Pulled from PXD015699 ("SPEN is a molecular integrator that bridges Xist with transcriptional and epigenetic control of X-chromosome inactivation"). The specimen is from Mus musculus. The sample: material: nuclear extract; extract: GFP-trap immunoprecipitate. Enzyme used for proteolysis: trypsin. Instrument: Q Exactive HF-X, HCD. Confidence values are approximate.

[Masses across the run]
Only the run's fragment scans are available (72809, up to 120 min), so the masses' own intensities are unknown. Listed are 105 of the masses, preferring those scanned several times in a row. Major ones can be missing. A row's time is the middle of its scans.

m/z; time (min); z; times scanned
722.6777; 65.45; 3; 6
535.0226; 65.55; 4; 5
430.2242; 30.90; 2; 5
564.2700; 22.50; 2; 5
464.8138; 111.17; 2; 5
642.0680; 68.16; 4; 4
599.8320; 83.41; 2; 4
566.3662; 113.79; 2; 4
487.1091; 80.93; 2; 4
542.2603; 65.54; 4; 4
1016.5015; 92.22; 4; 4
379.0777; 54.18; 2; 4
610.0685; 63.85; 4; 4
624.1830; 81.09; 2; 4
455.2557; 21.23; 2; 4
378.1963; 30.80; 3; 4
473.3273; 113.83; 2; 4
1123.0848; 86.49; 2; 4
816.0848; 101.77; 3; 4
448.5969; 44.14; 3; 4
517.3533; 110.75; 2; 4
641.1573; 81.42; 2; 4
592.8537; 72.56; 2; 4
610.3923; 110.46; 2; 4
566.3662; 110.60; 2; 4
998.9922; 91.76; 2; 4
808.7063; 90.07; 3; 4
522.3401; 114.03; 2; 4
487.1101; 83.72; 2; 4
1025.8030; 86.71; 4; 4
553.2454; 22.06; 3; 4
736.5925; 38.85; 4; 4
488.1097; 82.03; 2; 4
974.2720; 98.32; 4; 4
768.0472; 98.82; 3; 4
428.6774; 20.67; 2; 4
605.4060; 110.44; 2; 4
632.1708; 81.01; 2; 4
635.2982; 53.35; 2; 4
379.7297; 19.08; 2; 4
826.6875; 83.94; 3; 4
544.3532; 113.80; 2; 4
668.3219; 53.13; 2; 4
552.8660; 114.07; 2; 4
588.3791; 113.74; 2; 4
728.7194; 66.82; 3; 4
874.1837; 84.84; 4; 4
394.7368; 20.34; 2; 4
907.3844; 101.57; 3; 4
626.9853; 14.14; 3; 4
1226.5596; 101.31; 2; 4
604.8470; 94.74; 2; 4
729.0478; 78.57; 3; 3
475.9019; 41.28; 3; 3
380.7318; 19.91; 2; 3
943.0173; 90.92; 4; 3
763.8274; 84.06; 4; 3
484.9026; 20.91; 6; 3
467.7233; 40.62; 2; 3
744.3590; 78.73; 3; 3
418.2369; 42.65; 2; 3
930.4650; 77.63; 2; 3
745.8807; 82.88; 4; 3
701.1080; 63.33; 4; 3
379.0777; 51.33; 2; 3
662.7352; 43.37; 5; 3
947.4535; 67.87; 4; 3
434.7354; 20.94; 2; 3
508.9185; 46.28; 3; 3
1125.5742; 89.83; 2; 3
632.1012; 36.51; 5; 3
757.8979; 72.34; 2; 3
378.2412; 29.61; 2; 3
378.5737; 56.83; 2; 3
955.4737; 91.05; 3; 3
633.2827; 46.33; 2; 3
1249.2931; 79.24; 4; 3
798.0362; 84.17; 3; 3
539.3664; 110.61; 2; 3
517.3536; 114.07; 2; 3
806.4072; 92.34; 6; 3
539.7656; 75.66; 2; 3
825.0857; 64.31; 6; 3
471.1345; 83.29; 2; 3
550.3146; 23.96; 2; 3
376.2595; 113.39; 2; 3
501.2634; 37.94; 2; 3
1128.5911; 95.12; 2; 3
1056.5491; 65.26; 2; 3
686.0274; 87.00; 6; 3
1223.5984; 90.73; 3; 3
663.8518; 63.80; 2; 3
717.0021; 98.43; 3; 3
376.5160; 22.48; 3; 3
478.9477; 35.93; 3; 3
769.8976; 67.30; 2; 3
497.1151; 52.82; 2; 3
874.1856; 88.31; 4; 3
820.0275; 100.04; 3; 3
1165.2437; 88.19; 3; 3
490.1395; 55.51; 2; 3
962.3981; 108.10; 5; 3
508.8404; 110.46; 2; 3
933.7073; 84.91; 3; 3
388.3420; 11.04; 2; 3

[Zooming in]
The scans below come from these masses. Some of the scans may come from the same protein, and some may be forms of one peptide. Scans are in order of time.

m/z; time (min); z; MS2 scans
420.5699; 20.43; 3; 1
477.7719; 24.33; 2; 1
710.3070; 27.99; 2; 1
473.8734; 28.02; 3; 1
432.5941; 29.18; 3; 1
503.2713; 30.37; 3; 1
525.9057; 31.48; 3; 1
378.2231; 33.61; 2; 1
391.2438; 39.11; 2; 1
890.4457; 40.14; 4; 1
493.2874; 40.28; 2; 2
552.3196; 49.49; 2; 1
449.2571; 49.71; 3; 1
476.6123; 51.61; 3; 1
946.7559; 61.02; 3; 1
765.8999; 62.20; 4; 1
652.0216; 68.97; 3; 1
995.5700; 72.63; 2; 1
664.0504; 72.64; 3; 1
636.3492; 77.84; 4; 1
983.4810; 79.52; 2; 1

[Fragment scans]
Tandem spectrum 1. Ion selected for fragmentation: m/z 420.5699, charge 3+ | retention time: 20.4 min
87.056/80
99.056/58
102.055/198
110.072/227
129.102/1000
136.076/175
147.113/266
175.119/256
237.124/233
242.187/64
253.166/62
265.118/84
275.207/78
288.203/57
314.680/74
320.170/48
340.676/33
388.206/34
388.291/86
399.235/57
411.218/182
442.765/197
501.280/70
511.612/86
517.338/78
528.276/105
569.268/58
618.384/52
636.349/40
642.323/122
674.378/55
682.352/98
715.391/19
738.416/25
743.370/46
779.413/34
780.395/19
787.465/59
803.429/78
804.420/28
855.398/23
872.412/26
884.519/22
Ions assigned: y1 +K 147.11 | y2 +K 275.21 | y3 +L 388.29 | y4 +E 517.34 | y5 +T 618.38 | b3 +LRE 399.24 | b4 +E 528.28 | b5 +N 642.32 | b6 +T 743.37 | b7 +E 872.41 | y1-H2O 129.10 | y6-NH3 715.39 | b2-NH3 253.17 | immonium N 87.06 | immonium E 102.06
Shortlist: {"LREENTELKK": "very high"}

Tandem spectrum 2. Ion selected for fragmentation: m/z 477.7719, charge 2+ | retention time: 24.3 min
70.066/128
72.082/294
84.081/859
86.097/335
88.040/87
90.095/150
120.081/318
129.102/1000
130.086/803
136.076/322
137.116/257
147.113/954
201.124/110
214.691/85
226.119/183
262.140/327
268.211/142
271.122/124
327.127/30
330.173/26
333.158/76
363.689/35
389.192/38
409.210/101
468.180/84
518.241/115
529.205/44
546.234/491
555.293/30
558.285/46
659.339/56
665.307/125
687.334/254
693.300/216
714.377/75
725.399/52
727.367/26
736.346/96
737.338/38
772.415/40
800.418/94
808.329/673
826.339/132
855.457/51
Ions assigned: y2 +LK[Label:13C(6)15N(2)] 268.21 | b5 687.33 | b6 +L 800.42 | y1-H2O 137.12 | a5 659.34 | immonium V 72.08 | immonium L/I 86.10 | immonium Y 136.08
Shortlist: {"VYR[Label:13C(6)15N(4)]EELK[Label:13C(6)15N(2)]": "moderate"}

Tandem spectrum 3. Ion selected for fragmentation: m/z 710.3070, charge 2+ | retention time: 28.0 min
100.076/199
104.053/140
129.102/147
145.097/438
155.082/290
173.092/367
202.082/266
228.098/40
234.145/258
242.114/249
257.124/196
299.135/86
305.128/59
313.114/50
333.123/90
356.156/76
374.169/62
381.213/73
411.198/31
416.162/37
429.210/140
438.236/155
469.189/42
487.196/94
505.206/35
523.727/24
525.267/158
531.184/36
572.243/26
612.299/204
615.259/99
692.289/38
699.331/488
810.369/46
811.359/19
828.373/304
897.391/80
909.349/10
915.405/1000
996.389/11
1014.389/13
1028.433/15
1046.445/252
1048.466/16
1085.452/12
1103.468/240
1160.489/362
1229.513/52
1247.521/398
Ions assigned: y2 +SK 234.15 | y3 +F 381.21 | y4 +G 438.24 | y5 +S 525.27 | y6 +S 612.30 | y7 +S 699.33 | y8 +E 828.37 | y9 +S 915.41 | y10 +M 1046.45 | y10++ 523.73 | y11 +G 1103.47 | y12 +G 1160.49 | y13 +S 1247.52 | b2 +AT 173.09 | b5 +SGG 374.17 | b6 +M 505.21 | y1-H2O 129.10 | y8-H2O 810.37 | y9-H2O 897.39 | y10-H2O 1028.43 | y11-H2O 1085.45 | y13-H2O 1229.51 | y13-H2O++ 615.26 | b2-H2O 155.08 | b3-H2O 242.11 | b4-H2O 299.14 | b5-H2O 356.16 | b6-H2O 487.20 | a2 145.10 | internal-SGG 202.08 | internal-SGGM 333.12 | immonium M 104.05
Shortlist: {"ATSGGMSESSSGFSK": "very high"}

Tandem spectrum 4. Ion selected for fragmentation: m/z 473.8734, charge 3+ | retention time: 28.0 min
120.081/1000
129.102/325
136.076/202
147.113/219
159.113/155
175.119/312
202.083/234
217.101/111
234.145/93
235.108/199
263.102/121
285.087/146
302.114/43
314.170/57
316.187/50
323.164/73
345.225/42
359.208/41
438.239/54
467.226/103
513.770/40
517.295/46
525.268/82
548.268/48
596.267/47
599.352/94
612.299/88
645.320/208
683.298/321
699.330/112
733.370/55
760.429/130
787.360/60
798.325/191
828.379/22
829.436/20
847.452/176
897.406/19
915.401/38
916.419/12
The same neutral mass as scan 3, in a different charge state and at about the same time. The peaks in common include that scan's y2, y4, y5, y6, y7, y8 and y9.
Ions assigned: y1 +K 147.11 | y2 +S 234.15 | y4 +GF 438.24 | y5 +S 525.27 | y6 +S 612.30 | y7 +S 699.33 | y8 +E 828.38 | y9 +S 915.40 | y1-H2O 129.10 | y9-H2O 897.41 | internal-SGG 202.08 | immonium F 120.08
Shortlist: {"ATSGGMSESSSGFSK": "very high"}

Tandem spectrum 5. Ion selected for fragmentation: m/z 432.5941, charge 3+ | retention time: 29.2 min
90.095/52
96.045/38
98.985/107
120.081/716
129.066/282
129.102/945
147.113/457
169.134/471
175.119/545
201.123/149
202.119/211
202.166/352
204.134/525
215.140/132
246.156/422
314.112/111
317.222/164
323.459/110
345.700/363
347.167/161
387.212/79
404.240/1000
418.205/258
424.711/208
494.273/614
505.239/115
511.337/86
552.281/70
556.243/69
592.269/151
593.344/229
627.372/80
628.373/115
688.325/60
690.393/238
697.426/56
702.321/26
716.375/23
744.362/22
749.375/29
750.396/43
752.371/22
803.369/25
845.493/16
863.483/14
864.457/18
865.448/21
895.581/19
Ions assigned: none
Shortlist: unidentified

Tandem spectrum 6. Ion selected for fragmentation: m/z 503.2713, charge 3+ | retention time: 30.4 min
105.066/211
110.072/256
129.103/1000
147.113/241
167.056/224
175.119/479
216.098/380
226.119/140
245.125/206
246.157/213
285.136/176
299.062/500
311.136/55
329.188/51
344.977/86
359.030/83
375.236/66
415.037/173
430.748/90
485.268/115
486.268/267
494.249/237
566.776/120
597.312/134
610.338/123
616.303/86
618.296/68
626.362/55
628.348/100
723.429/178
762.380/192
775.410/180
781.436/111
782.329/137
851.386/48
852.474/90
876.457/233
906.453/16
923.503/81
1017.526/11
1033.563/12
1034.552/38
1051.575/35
Ions assigned: y1 +K 147.11 | y5 597.31 | y7 +AL 781.44 | y8 +A 852.47 | y9 +A 923.50 | y10 +Q 1051.58 | b2 +SQ 216.10 | b3 +L 329.19 | y1-H2O 129.10 | y10-NH3 1034.55 | immonium H 110.07
Shortlist: {"SQLQQAAALNAQHK": "very high"}

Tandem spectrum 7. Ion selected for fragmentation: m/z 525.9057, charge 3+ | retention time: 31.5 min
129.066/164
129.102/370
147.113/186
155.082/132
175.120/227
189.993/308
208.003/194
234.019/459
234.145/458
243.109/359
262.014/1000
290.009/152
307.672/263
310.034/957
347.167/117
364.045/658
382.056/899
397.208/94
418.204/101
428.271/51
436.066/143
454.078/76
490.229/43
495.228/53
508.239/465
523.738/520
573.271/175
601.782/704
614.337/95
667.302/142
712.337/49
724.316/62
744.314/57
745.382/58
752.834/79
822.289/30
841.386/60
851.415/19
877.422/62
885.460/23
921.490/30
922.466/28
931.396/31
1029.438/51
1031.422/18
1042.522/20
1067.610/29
Ions assigned: y1 +R 175.12 | y3 +RP 428.27 | y5 +GE 614.34 | y5++ 307.67 | y8++ +MED 495.23 | y9++ +G 523.74 | y10++ +V 573.27 | y11++ +G 601.78 | y12++ +M 667.30 | y14++ +GN 752.83 | b2 +AG 129.07 | b3 +N 243.11 | y6-NH3 712.34 | y7-NH3 841.39 | y9-NH3 1029.44
Shortlist: {"AGNMGVGMEDGERPR": "very high"}

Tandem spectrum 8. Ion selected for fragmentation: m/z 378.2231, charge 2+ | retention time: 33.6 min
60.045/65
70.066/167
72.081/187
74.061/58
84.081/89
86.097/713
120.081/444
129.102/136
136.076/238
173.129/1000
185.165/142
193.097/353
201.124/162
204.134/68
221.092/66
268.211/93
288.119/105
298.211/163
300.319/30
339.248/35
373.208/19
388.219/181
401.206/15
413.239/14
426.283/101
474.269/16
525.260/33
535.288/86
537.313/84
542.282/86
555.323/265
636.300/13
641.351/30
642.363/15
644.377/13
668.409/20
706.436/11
Ions assigned: y2 +LK[Label:13C(6)15N(2)] 268.21 | y3 +A 339.25 | y4 +S 426.28 | y5 +E 555.32 | y6 +L 668.41 | b2 +SL 201.12 | y5-H2O 537.31 | a1 60.05 | a2 173.13 | internal-ESA 288.12 | internal-LESA 401.21 | immonium L/I 86.10
Shortlist: {"SLESALK[Label:13C(6)15N(2)]": "very high"}

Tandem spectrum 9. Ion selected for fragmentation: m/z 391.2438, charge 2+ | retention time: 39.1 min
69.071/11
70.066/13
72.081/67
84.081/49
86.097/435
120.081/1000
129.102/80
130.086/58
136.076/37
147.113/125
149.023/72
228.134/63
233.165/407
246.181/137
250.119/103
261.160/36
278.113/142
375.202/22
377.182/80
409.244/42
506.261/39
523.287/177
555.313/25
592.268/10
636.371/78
Ions assigned: y5 555.31 | immonium L/I 86.10
Shortlist: {"IIDAALR[Label:13C(6)15N(4)]": "very low"}

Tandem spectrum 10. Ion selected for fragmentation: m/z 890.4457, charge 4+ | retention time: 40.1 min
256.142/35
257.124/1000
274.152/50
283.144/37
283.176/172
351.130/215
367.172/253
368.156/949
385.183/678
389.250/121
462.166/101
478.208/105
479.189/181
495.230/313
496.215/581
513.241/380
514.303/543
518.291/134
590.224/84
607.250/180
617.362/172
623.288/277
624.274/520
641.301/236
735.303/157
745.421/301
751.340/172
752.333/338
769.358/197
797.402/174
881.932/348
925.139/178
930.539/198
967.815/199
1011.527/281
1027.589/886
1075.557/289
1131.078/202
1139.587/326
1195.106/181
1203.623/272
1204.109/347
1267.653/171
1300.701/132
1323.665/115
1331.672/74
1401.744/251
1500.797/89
Ions assigned: y3 +TLR 389.25 | y4 +E 518.29 | y5 +V 617.36 | y6 +Q 745.42 | y8 +GK 930.54 | y9 +P 1027.59 | y9++ 514.30 | y11 +SW 1300.70 | y12 +T 1401.74 | y17++ 1011.53 | y18++ +Q 1075.56 | y19++ +Q 1139.59 | y20++ +Q 1203.62 | y21++ +Q 1267.65 | y22++ +Q 1331.67 | b2 +QQ 257.12 | b3 +Q 385.18 | b4 +Q 513.24 | b5 +Q 641.30 | b6 +Q 769.36 | y19-NH3++ 1131.08 | y20-NH3++ 1195.11 | b3-H2O 367.17 | b3-NH3 368.16 | b4-H2O 495.23 | b4-NH3 496.22 | b5-H2O 623.29 | b5-NH3 624.27 | b6-H2O 751.34 | b6-NH3 752.33 | internal-PGK 283.18
Shortlist: {"QQQQQQQQQQQQQQQHVTSWPGKQVETLR": "very high"}

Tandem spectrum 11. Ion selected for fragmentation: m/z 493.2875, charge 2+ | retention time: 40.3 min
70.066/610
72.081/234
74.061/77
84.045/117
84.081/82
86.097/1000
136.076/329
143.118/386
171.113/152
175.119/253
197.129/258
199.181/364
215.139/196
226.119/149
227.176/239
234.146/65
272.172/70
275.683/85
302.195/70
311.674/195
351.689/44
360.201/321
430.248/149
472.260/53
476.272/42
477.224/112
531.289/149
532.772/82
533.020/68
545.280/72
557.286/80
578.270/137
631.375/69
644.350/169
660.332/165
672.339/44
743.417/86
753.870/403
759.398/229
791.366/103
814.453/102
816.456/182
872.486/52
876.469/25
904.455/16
Ions assigned: y1 +R 175.12 | y5 531.29 | y6 +E 660.33 | y7 +V 759.40 | y8 +L 872.49 | b2 +IL 227.18 | a2 199.18 | immonium P 70.07 | immonium V 72.08 | immonium T 74.06 | immonium E-H2O 84.05 | immonium L/I 86.10
Shortlist: {"ILVETPSAR": "very high"}

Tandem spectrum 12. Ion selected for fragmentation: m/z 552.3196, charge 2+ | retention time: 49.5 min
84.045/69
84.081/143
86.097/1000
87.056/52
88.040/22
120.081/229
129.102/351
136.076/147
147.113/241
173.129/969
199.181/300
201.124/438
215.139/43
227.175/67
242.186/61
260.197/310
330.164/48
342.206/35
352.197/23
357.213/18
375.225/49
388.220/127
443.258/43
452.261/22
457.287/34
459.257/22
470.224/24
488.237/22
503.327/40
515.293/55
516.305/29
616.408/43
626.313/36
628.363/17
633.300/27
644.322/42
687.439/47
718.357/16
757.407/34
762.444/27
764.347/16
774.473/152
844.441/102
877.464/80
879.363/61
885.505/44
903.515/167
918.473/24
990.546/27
Relative to scan 8, the neutral mass is about 348.19 Da heavier. The peaks in common include that scan's b2. Shifted by that mass: that scan's y2 to 616.41 (y5 here), y3 to 687.44 (y6 here), y4 to 774.47 (y7 here), y5 to 903.52 (y8 here).
Ions assigned: y1 +K 147.11 | y2 +L 260.20 | y3 +D 375.23 | y5 +LK 616.41 | y6 +A 687.44 | y7 +S 774.47 | y8 +E 903.52 | y8++ 452.26 | b2 +SL 201.12 | b3 +E 330.16 | b5 +SA 488.24 | b8 +LKD 844.44 | y1-H2O 129.10 | y2-H2O 242.19 | y3-H2O 357.21 | y8-H2O 885.51 | y8-H2O++ 443.26 | b5-H2O 470.22 | a2 173.13 | immonium E-H2O 84.05 | immonium K-NH3 84.08 | immonium L/I 86.10 | immonium D 88.04
Shortlist: {"SLESALKDLK": "very high"}

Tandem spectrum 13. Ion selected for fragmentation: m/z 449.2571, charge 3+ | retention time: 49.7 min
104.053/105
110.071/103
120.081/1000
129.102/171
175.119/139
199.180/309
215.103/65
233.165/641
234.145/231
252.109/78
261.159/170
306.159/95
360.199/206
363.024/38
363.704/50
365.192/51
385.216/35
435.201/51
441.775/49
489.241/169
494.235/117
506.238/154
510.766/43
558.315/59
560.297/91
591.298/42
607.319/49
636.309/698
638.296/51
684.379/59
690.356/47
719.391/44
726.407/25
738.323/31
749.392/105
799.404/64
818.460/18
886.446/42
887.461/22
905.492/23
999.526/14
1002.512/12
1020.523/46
Ions assigned: y2 +SK 234.15 | y5 +ELD 591.30 | y6 +K 719.39 | y6++ 360.20 | y7 +V 818.46 | y8 +S 905.49 | y9 +D 1020.52 | y9++ 510.77 | y10++ +V 560.30 | y1-H2O 129.10 | y9-H2O 1002.51 | a2 199.18
Shortlist: {"LIVDSVKELDSK": "very high"}
Likely also present: HNLELTMAEMR (3+), giving y1 175.12 | b2 252.11 | y2 306.16 | b3 365.19 | y3 435.20 | b4 494.24 | y4 506.24 | b5 607.32 | y6 738.32

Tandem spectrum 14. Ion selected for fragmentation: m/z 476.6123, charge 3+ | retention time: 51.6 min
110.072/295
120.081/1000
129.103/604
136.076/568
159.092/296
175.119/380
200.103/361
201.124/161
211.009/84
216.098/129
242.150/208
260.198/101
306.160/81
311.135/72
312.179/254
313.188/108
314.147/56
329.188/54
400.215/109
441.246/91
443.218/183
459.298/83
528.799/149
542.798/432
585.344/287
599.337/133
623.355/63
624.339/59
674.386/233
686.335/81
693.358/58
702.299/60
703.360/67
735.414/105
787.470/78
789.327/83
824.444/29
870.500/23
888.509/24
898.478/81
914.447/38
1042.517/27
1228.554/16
Ions assigned: y2 +LK 260.20 | y4 +AQ 459.30 | y6 +TN 674.39 | y7 +L 787.47 | y8 +T 888.51 | b2 +LQ 242.15 | b3 +A 313.19 | b4 +Q 441.25 | y1-H2O 129.10 | y8-H2O 870.50 | b6-H2O 623.36 | b6-NH3 624.34
Shortlist: {"LQAQVTLTNAQLK": "very high"}

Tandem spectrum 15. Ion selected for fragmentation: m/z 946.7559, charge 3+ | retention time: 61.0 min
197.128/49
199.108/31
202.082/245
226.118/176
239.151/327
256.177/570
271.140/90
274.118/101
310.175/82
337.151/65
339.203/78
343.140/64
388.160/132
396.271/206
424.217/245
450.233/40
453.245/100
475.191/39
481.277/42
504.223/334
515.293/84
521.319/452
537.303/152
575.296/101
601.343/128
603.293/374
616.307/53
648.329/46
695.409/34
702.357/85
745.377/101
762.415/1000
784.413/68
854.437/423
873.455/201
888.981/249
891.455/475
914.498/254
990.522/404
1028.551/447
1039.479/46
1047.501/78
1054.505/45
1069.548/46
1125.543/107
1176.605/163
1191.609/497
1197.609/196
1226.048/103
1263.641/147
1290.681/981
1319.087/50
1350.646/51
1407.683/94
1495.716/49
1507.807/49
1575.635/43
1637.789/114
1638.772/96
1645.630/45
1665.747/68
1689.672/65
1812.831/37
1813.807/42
Ions assigned: y2 +YK 310.18 | y3 +N 424.22 | y4 +I 537.30 | y6 +PQ 762.42 | y7 +E 891.46 | y8 +V 990.52 | y9 +W 1176.61 | y10 +S 1263.64 | y11 +S 1350.65 | y12 +G 1407.68 | y16 1812.83 | y18++ +QH 1039.48 | y22++ 1226.05 | y23++ +W 1319.09 | b2 +SN 202.08 | b3 +W 388.16 | b4 +S 475.19 | b15 1575.64 | y5-NH3 648.33 | y6-NH3 745.38 | y7-H2O 873.46 | b16-NH3 1645.63 | internal-PQI 339.20 | internal-PQIN 453.25 | internal-PQINY 616.31
Shortlist: {"SNWSNGDQHFGNSGSSWVEPQINYK": "very high"}

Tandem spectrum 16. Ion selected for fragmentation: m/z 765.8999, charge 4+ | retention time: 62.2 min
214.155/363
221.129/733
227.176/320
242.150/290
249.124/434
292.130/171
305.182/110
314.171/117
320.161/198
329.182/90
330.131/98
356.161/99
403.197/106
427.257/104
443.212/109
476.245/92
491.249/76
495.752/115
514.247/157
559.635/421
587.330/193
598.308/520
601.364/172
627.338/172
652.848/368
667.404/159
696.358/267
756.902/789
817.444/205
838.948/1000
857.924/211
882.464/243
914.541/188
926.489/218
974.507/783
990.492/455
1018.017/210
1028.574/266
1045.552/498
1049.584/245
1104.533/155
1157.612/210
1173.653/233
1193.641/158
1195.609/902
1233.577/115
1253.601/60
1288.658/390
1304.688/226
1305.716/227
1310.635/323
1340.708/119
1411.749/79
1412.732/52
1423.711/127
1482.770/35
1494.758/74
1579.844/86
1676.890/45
Ions assigned: y6 667.40 | y10 1049.58 | y12 +GS 1193.64 | y13 +F 1340.71 | y14 +A 1411.75 | y15 +A 1482.77 | y16 +P 1579.84 | y17 +P 1676.89 | y17++ 838.95 | y17+++ 559.64 | y18++ +S 882.46 | y20++ +PS 974.51 | y21++ +S 1018.02 | b3 +ALE 314.17 | b4 +E 443.21 | b5 +A 514.25 | b6 +L 627.34 | b7-H2O 696.36 | internal-FGS 292.13 | internal-SIQ 329.18 | internal-EEA 330.13
Shortlist: {"ALEEALSIQASPSSPPAAFGSPEGVGGHLRK": "very high"}
Likely also present: TFATYGYALDPSLDNHQVSAK (3+), giving b2 249.12 | y3 305.18 | b3 320.16 | y11 1195.61 | y12 1310.64 | y13 1423.71 | y14 1494.76

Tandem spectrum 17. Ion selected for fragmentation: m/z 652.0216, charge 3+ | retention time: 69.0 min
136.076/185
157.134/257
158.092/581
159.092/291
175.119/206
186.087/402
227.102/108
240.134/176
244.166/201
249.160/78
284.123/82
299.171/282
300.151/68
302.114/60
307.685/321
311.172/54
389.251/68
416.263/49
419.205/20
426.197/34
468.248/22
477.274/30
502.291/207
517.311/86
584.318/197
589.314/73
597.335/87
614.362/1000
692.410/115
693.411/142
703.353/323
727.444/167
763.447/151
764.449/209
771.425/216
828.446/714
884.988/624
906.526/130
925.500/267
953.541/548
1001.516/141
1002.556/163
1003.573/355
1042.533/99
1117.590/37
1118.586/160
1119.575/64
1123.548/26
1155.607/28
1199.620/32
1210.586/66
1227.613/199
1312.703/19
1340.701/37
Ions assigned: y1 +R 175.12 | y3 +TL 389.25 | y4 +Q 517.31 | y5 +P 614.36 | y5++ 307.69 | y6 +I 727.44 | y8 +PE 953.54 | y8++ 477.27 | y13++ 771.43 | y14++ +N 828.45 | y15++ +L 884.99 | b2 +NA 186.09 | b3 +L 299.17 | b9 1001.52 | b11 +PE 1227.61 | b12 +I 1340.70 | y5-NH3 597.34 | b11-NH3 1210.59 | a2 158.09 | a11 1199.62 | a12 1312.70 | internal-PE 227.10 | internal-RFD 419.21
Shortlist: {"NALNGIRFDPEIPQTLR": "very high"}
Likely also present: ALDPAAAYLLQR (2+), giving y3 416.26 | b5 468.25 | y5 692.41 | y6 763.45

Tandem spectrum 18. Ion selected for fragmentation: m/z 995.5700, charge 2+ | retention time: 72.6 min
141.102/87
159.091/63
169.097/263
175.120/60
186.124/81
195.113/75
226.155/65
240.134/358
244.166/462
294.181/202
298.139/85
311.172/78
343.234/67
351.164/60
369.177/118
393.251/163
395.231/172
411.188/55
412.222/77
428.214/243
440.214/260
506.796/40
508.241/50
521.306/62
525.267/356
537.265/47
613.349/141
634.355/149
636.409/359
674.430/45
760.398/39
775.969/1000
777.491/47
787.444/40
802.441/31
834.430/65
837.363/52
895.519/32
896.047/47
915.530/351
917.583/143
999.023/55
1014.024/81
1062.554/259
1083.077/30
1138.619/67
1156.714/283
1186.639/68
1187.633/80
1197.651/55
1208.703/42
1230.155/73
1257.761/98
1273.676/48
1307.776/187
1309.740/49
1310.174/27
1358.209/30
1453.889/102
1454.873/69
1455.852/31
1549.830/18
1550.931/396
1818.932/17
Ions assigned: y2 +PK 244.17 | y3 +V 343.23 | y6 +PPV 636.41 | y9 +PAL 917.58 | y12 +PAA 1156.71 | y13 +T 1257.76 | y15 +PV 1453.89 | y16 +P 1550.93 | y16++ 775.97 | b3 +AEP 298.14 | b4 +A 369.18 | b5 +A 440.21 | b6 +P 537.27 | b9 +PVT 834.43 | y2-H2O 226.16 | b4-H2O 351.16 | a5 412.22 | internal-PA-CO 141.10 | internal-PA 169.10 | internal-PP 195.11 | internal-PAA 240.13 | internal-PPV 294.18 | internal-AAPA 311.17 | internal-PPVV 393.25 | internal-PPVT 395.23 | internal-PAAPAL 521.31
Shortlist: {"AEPAAPPVTPAAPALPPVVPK": "very high"}

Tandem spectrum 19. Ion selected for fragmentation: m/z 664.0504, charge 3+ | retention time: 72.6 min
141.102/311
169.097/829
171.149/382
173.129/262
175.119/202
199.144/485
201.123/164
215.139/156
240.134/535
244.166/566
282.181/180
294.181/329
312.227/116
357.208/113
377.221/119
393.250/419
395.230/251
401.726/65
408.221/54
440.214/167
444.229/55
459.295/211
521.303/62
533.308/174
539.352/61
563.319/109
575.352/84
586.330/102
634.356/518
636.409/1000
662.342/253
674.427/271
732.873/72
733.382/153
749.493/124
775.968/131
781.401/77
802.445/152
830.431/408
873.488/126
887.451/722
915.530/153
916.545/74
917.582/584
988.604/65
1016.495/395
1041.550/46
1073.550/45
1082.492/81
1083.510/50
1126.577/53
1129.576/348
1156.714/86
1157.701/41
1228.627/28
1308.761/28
The same neutral mass as scan 18, in a different charge state and at about the same time. Recurring here: that scan's b5, y2, y6, y9, y12 and y16++.
Ions assigned: y2 +PK 244.17 | y5 +PVV 539.35 | y6 +P 636.41 | y7 +L 749.49 | y9 +PA 917.58 | y9++ 459.30 | y12 +PAA 1156.71 | y16++ 775.97 | b5 440.21 | b8 +PPV 733.38 | b12 1073.55 | internal-PAA 240.13 | internal-PAL 282.18 | internal-PPV 294.18 | internal-PPVV 393.25 | internal-PPVT 395.23 | internal-PAAPA 408.22 | internal-PAAPPV 533.31 | internal-PPVTPA 563.32 | internal-PALPPV 575.35
Shortlist: {"AEPAAPPVTPAAPALPPVVPK": "high"}
Likely also present: VVLEGPAPWGFR (2+), giving y1 175.12 | b2 199.14 | b3 312.23 | y5 662.34 | y7 830.43 | y8 887.45 | y9 1016.50 | y10 1129.58

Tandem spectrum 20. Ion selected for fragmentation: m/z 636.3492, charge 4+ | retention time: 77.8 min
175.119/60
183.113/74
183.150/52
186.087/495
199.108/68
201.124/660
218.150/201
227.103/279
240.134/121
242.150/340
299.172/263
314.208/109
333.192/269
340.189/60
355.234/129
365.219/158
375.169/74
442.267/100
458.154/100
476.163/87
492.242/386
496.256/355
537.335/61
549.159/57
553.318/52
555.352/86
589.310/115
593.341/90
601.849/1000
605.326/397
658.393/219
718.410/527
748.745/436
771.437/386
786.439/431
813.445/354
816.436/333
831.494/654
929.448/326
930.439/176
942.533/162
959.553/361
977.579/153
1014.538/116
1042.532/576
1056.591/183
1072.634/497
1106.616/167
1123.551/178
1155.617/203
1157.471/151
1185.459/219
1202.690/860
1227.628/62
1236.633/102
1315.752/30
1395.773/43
Against scan 17, the neutral mass is about 588.32 Da heavier. The peaks in common include scan 17's b2 and b3. Shifted by that mass, divided by the ion's charge: scan 17's y3 to 977.58 (y8 here), y5 to 1202.69 (y10 here), y5++ to 601.85 (y10++ here), y8++ to 771.44 (y13++ here).
Ions assigned: y2 +AK 218.15 | y3 +F 365.22 | y3++ 183.11 | y8 977.58 | y9++ +Q 553.32 | y10 +P 1202.69 | y10++ 601.85 | y11++ +I 658.39 | y13++ +PE 771.44 | y19+++ 748.75 | y20+++ +L 786.44 | b2 +NA 186.09 | b3 +L 299.17 | y2-NH3 201.12 | y10-NH3++ 593.34 | y18-H2O++ 1056.59 | internal-PE-CO 199.11 | internal-PE 227.10 | internal-PEI 340.19
Shortlist: {"NALNGIRFDPEIPQTLRLEFAK": "high"}
Likely also present: TVLQLLLGNSSK (2+), giving b3 314.21 | b4 442.27 | y5 492.24 | b5 555.35 | y6 605.33 | y7 718.41 | y8 831.49 | y9 959.55 | y10 1072.63

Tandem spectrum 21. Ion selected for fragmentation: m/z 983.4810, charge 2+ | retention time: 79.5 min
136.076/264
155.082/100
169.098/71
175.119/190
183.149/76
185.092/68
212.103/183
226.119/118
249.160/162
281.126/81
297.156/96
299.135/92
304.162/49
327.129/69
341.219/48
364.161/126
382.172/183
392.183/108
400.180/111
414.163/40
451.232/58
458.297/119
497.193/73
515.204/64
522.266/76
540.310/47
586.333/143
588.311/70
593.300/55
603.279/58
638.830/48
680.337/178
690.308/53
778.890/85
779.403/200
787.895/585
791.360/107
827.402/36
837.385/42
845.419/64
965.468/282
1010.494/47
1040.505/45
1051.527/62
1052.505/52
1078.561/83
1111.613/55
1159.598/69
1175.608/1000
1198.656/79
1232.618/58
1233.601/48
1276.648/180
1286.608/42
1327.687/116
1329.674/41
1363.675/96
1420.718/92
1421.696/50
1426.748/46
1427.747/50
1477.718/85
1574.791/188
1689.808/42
Ions assigned: y1 +R 175.12 | y2 +E 304.16 | y3 +F 451.23 | y4 +A 522.27 | y5 +A 593.30 | y6 +S 680.34 | y7 +V 779.40 | y9 +GE 965.47 | y10 +L 1078.56 | y11 +P 1175.61 | y11++ 588.31 | y12 +T 1276.65 | y12++ 638.83 | y13 +S 1363.68 | y14 +G 1420.72 | y15 +G 1477.72 | y16 +P 1574.79 | y16++ 787.90 | y17 +D 1689.81 | y17++ 845.42 | b3 +IYD 392.18 | b6 +PGG 603.28 | b7 +S 690.31 | b8 +T 791.36 | b13 1286.61 | y16-H2O++ 778.89 | b11-H2O 1040.51 | a2 249.16 | internal-PG 155.08 | internal-PGG 212.10 | internal-PGGS 299.14 | internal-DPGG 327.13 | internal-PGGST 400.18 | immonium Y 136.08
Shortlist: {"IYDPGGSTPLGEVSAAFER": "very high"}

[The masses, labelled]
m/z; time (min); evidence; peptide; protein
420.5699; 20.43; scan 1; LREENTELKK; Tnip1
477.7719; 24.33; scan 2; VYR[Label:13C(6)15N(4)]EELK[Label:13C(6)15N(2)] (uncertain); Anxa1, if the peptide is right
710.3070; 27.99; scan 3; ATSGGMSESSSGFSK; Chek1
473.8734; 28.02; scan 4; ATSGGMSESSSGFSK; Chek1
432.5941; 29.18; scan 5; unknown; -
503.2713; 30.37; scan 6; SQLQQAAALNAQHK; Ess2
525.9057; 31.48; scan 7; AGNMGVGMEDGERPR; Prrc2a
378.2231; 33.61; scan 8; SLESALK[Label:13C(6)15N(2)]; Arpc1b
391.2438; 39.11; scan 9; IIDAALR[Label:13C(6)15N(4)] (only a guess); Cox5a, if the peptide is right
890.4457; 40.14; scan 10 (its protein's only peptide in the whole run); QQQQQQQQQQQQQQQHVTSWPGKQVETLR; Vezf1 (rests on one peptide)
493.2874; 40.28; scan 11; ILVETPSAR; Chek1
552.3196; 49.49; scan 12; SLESALKDLK; Arpc1b
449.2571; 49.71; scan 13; LIVDSVKELDSK; Rad21
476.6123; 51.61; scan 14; LQAQVTLTNAQLK; Tnip1
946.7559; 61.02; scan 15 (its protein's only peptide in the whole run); SNWSNGDQHFGNSGSSWVEPQINYK; Nxt2 (rests on one peptide)
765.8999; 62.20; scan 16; ALEEALSIQASPSSPPAAFGSPEGVGGHLRK; Tnip1
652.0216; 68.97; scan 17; NALNGIRFDPEIPQTLR; Rbpms
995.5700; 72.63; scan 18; AEPAAPPVTPAAPALPPVVPK; Prrc2a
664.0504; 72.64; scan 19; AEPAAPPVTPAAPALPPVVPK; Prrc2a
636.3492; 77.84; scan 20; NALNGIRFDPEIPQTLRLEFAK; Rbpms
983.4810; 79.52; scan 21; IYDPGGSTPLGEVSAAFER; Tnip1

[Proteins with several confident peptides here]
- Scans 1, 14, 16 and 21: 4 peptides of TNFAIP3-interacting protein 1 (Tnip1, Q9WUU8). These scans cover residues 9-27, 253-262, 435-465 and 510-522 of its 647 residues.
- Scans 3, 4 and 11: 2 peptides of Serine/threonine-protein kinase Chk1 (Chek1, O35280). These scans cover residues 245-253 and 278-292 of its 476 residues.
- Scans 7, 18 and 19: 2 peptides of Protein PRRC2A (Prrc2a, Q7TSC1). These scans cover residues 504-524 and 1222-1236 of its 2158 residues.
- Scans 8 and 12: 2 peptides of Actin-related protein 2/3 complex subunit 1B (Arpc1b, Q9WV32). These scans cover residues 361-370 of its 372 residues.
- Scans 17 and 20: 2 peptides of RNA-binding protein with multiple splicing (Rbpms, Q9WVB0). These scans cover residues 79-100 of its 197 residues.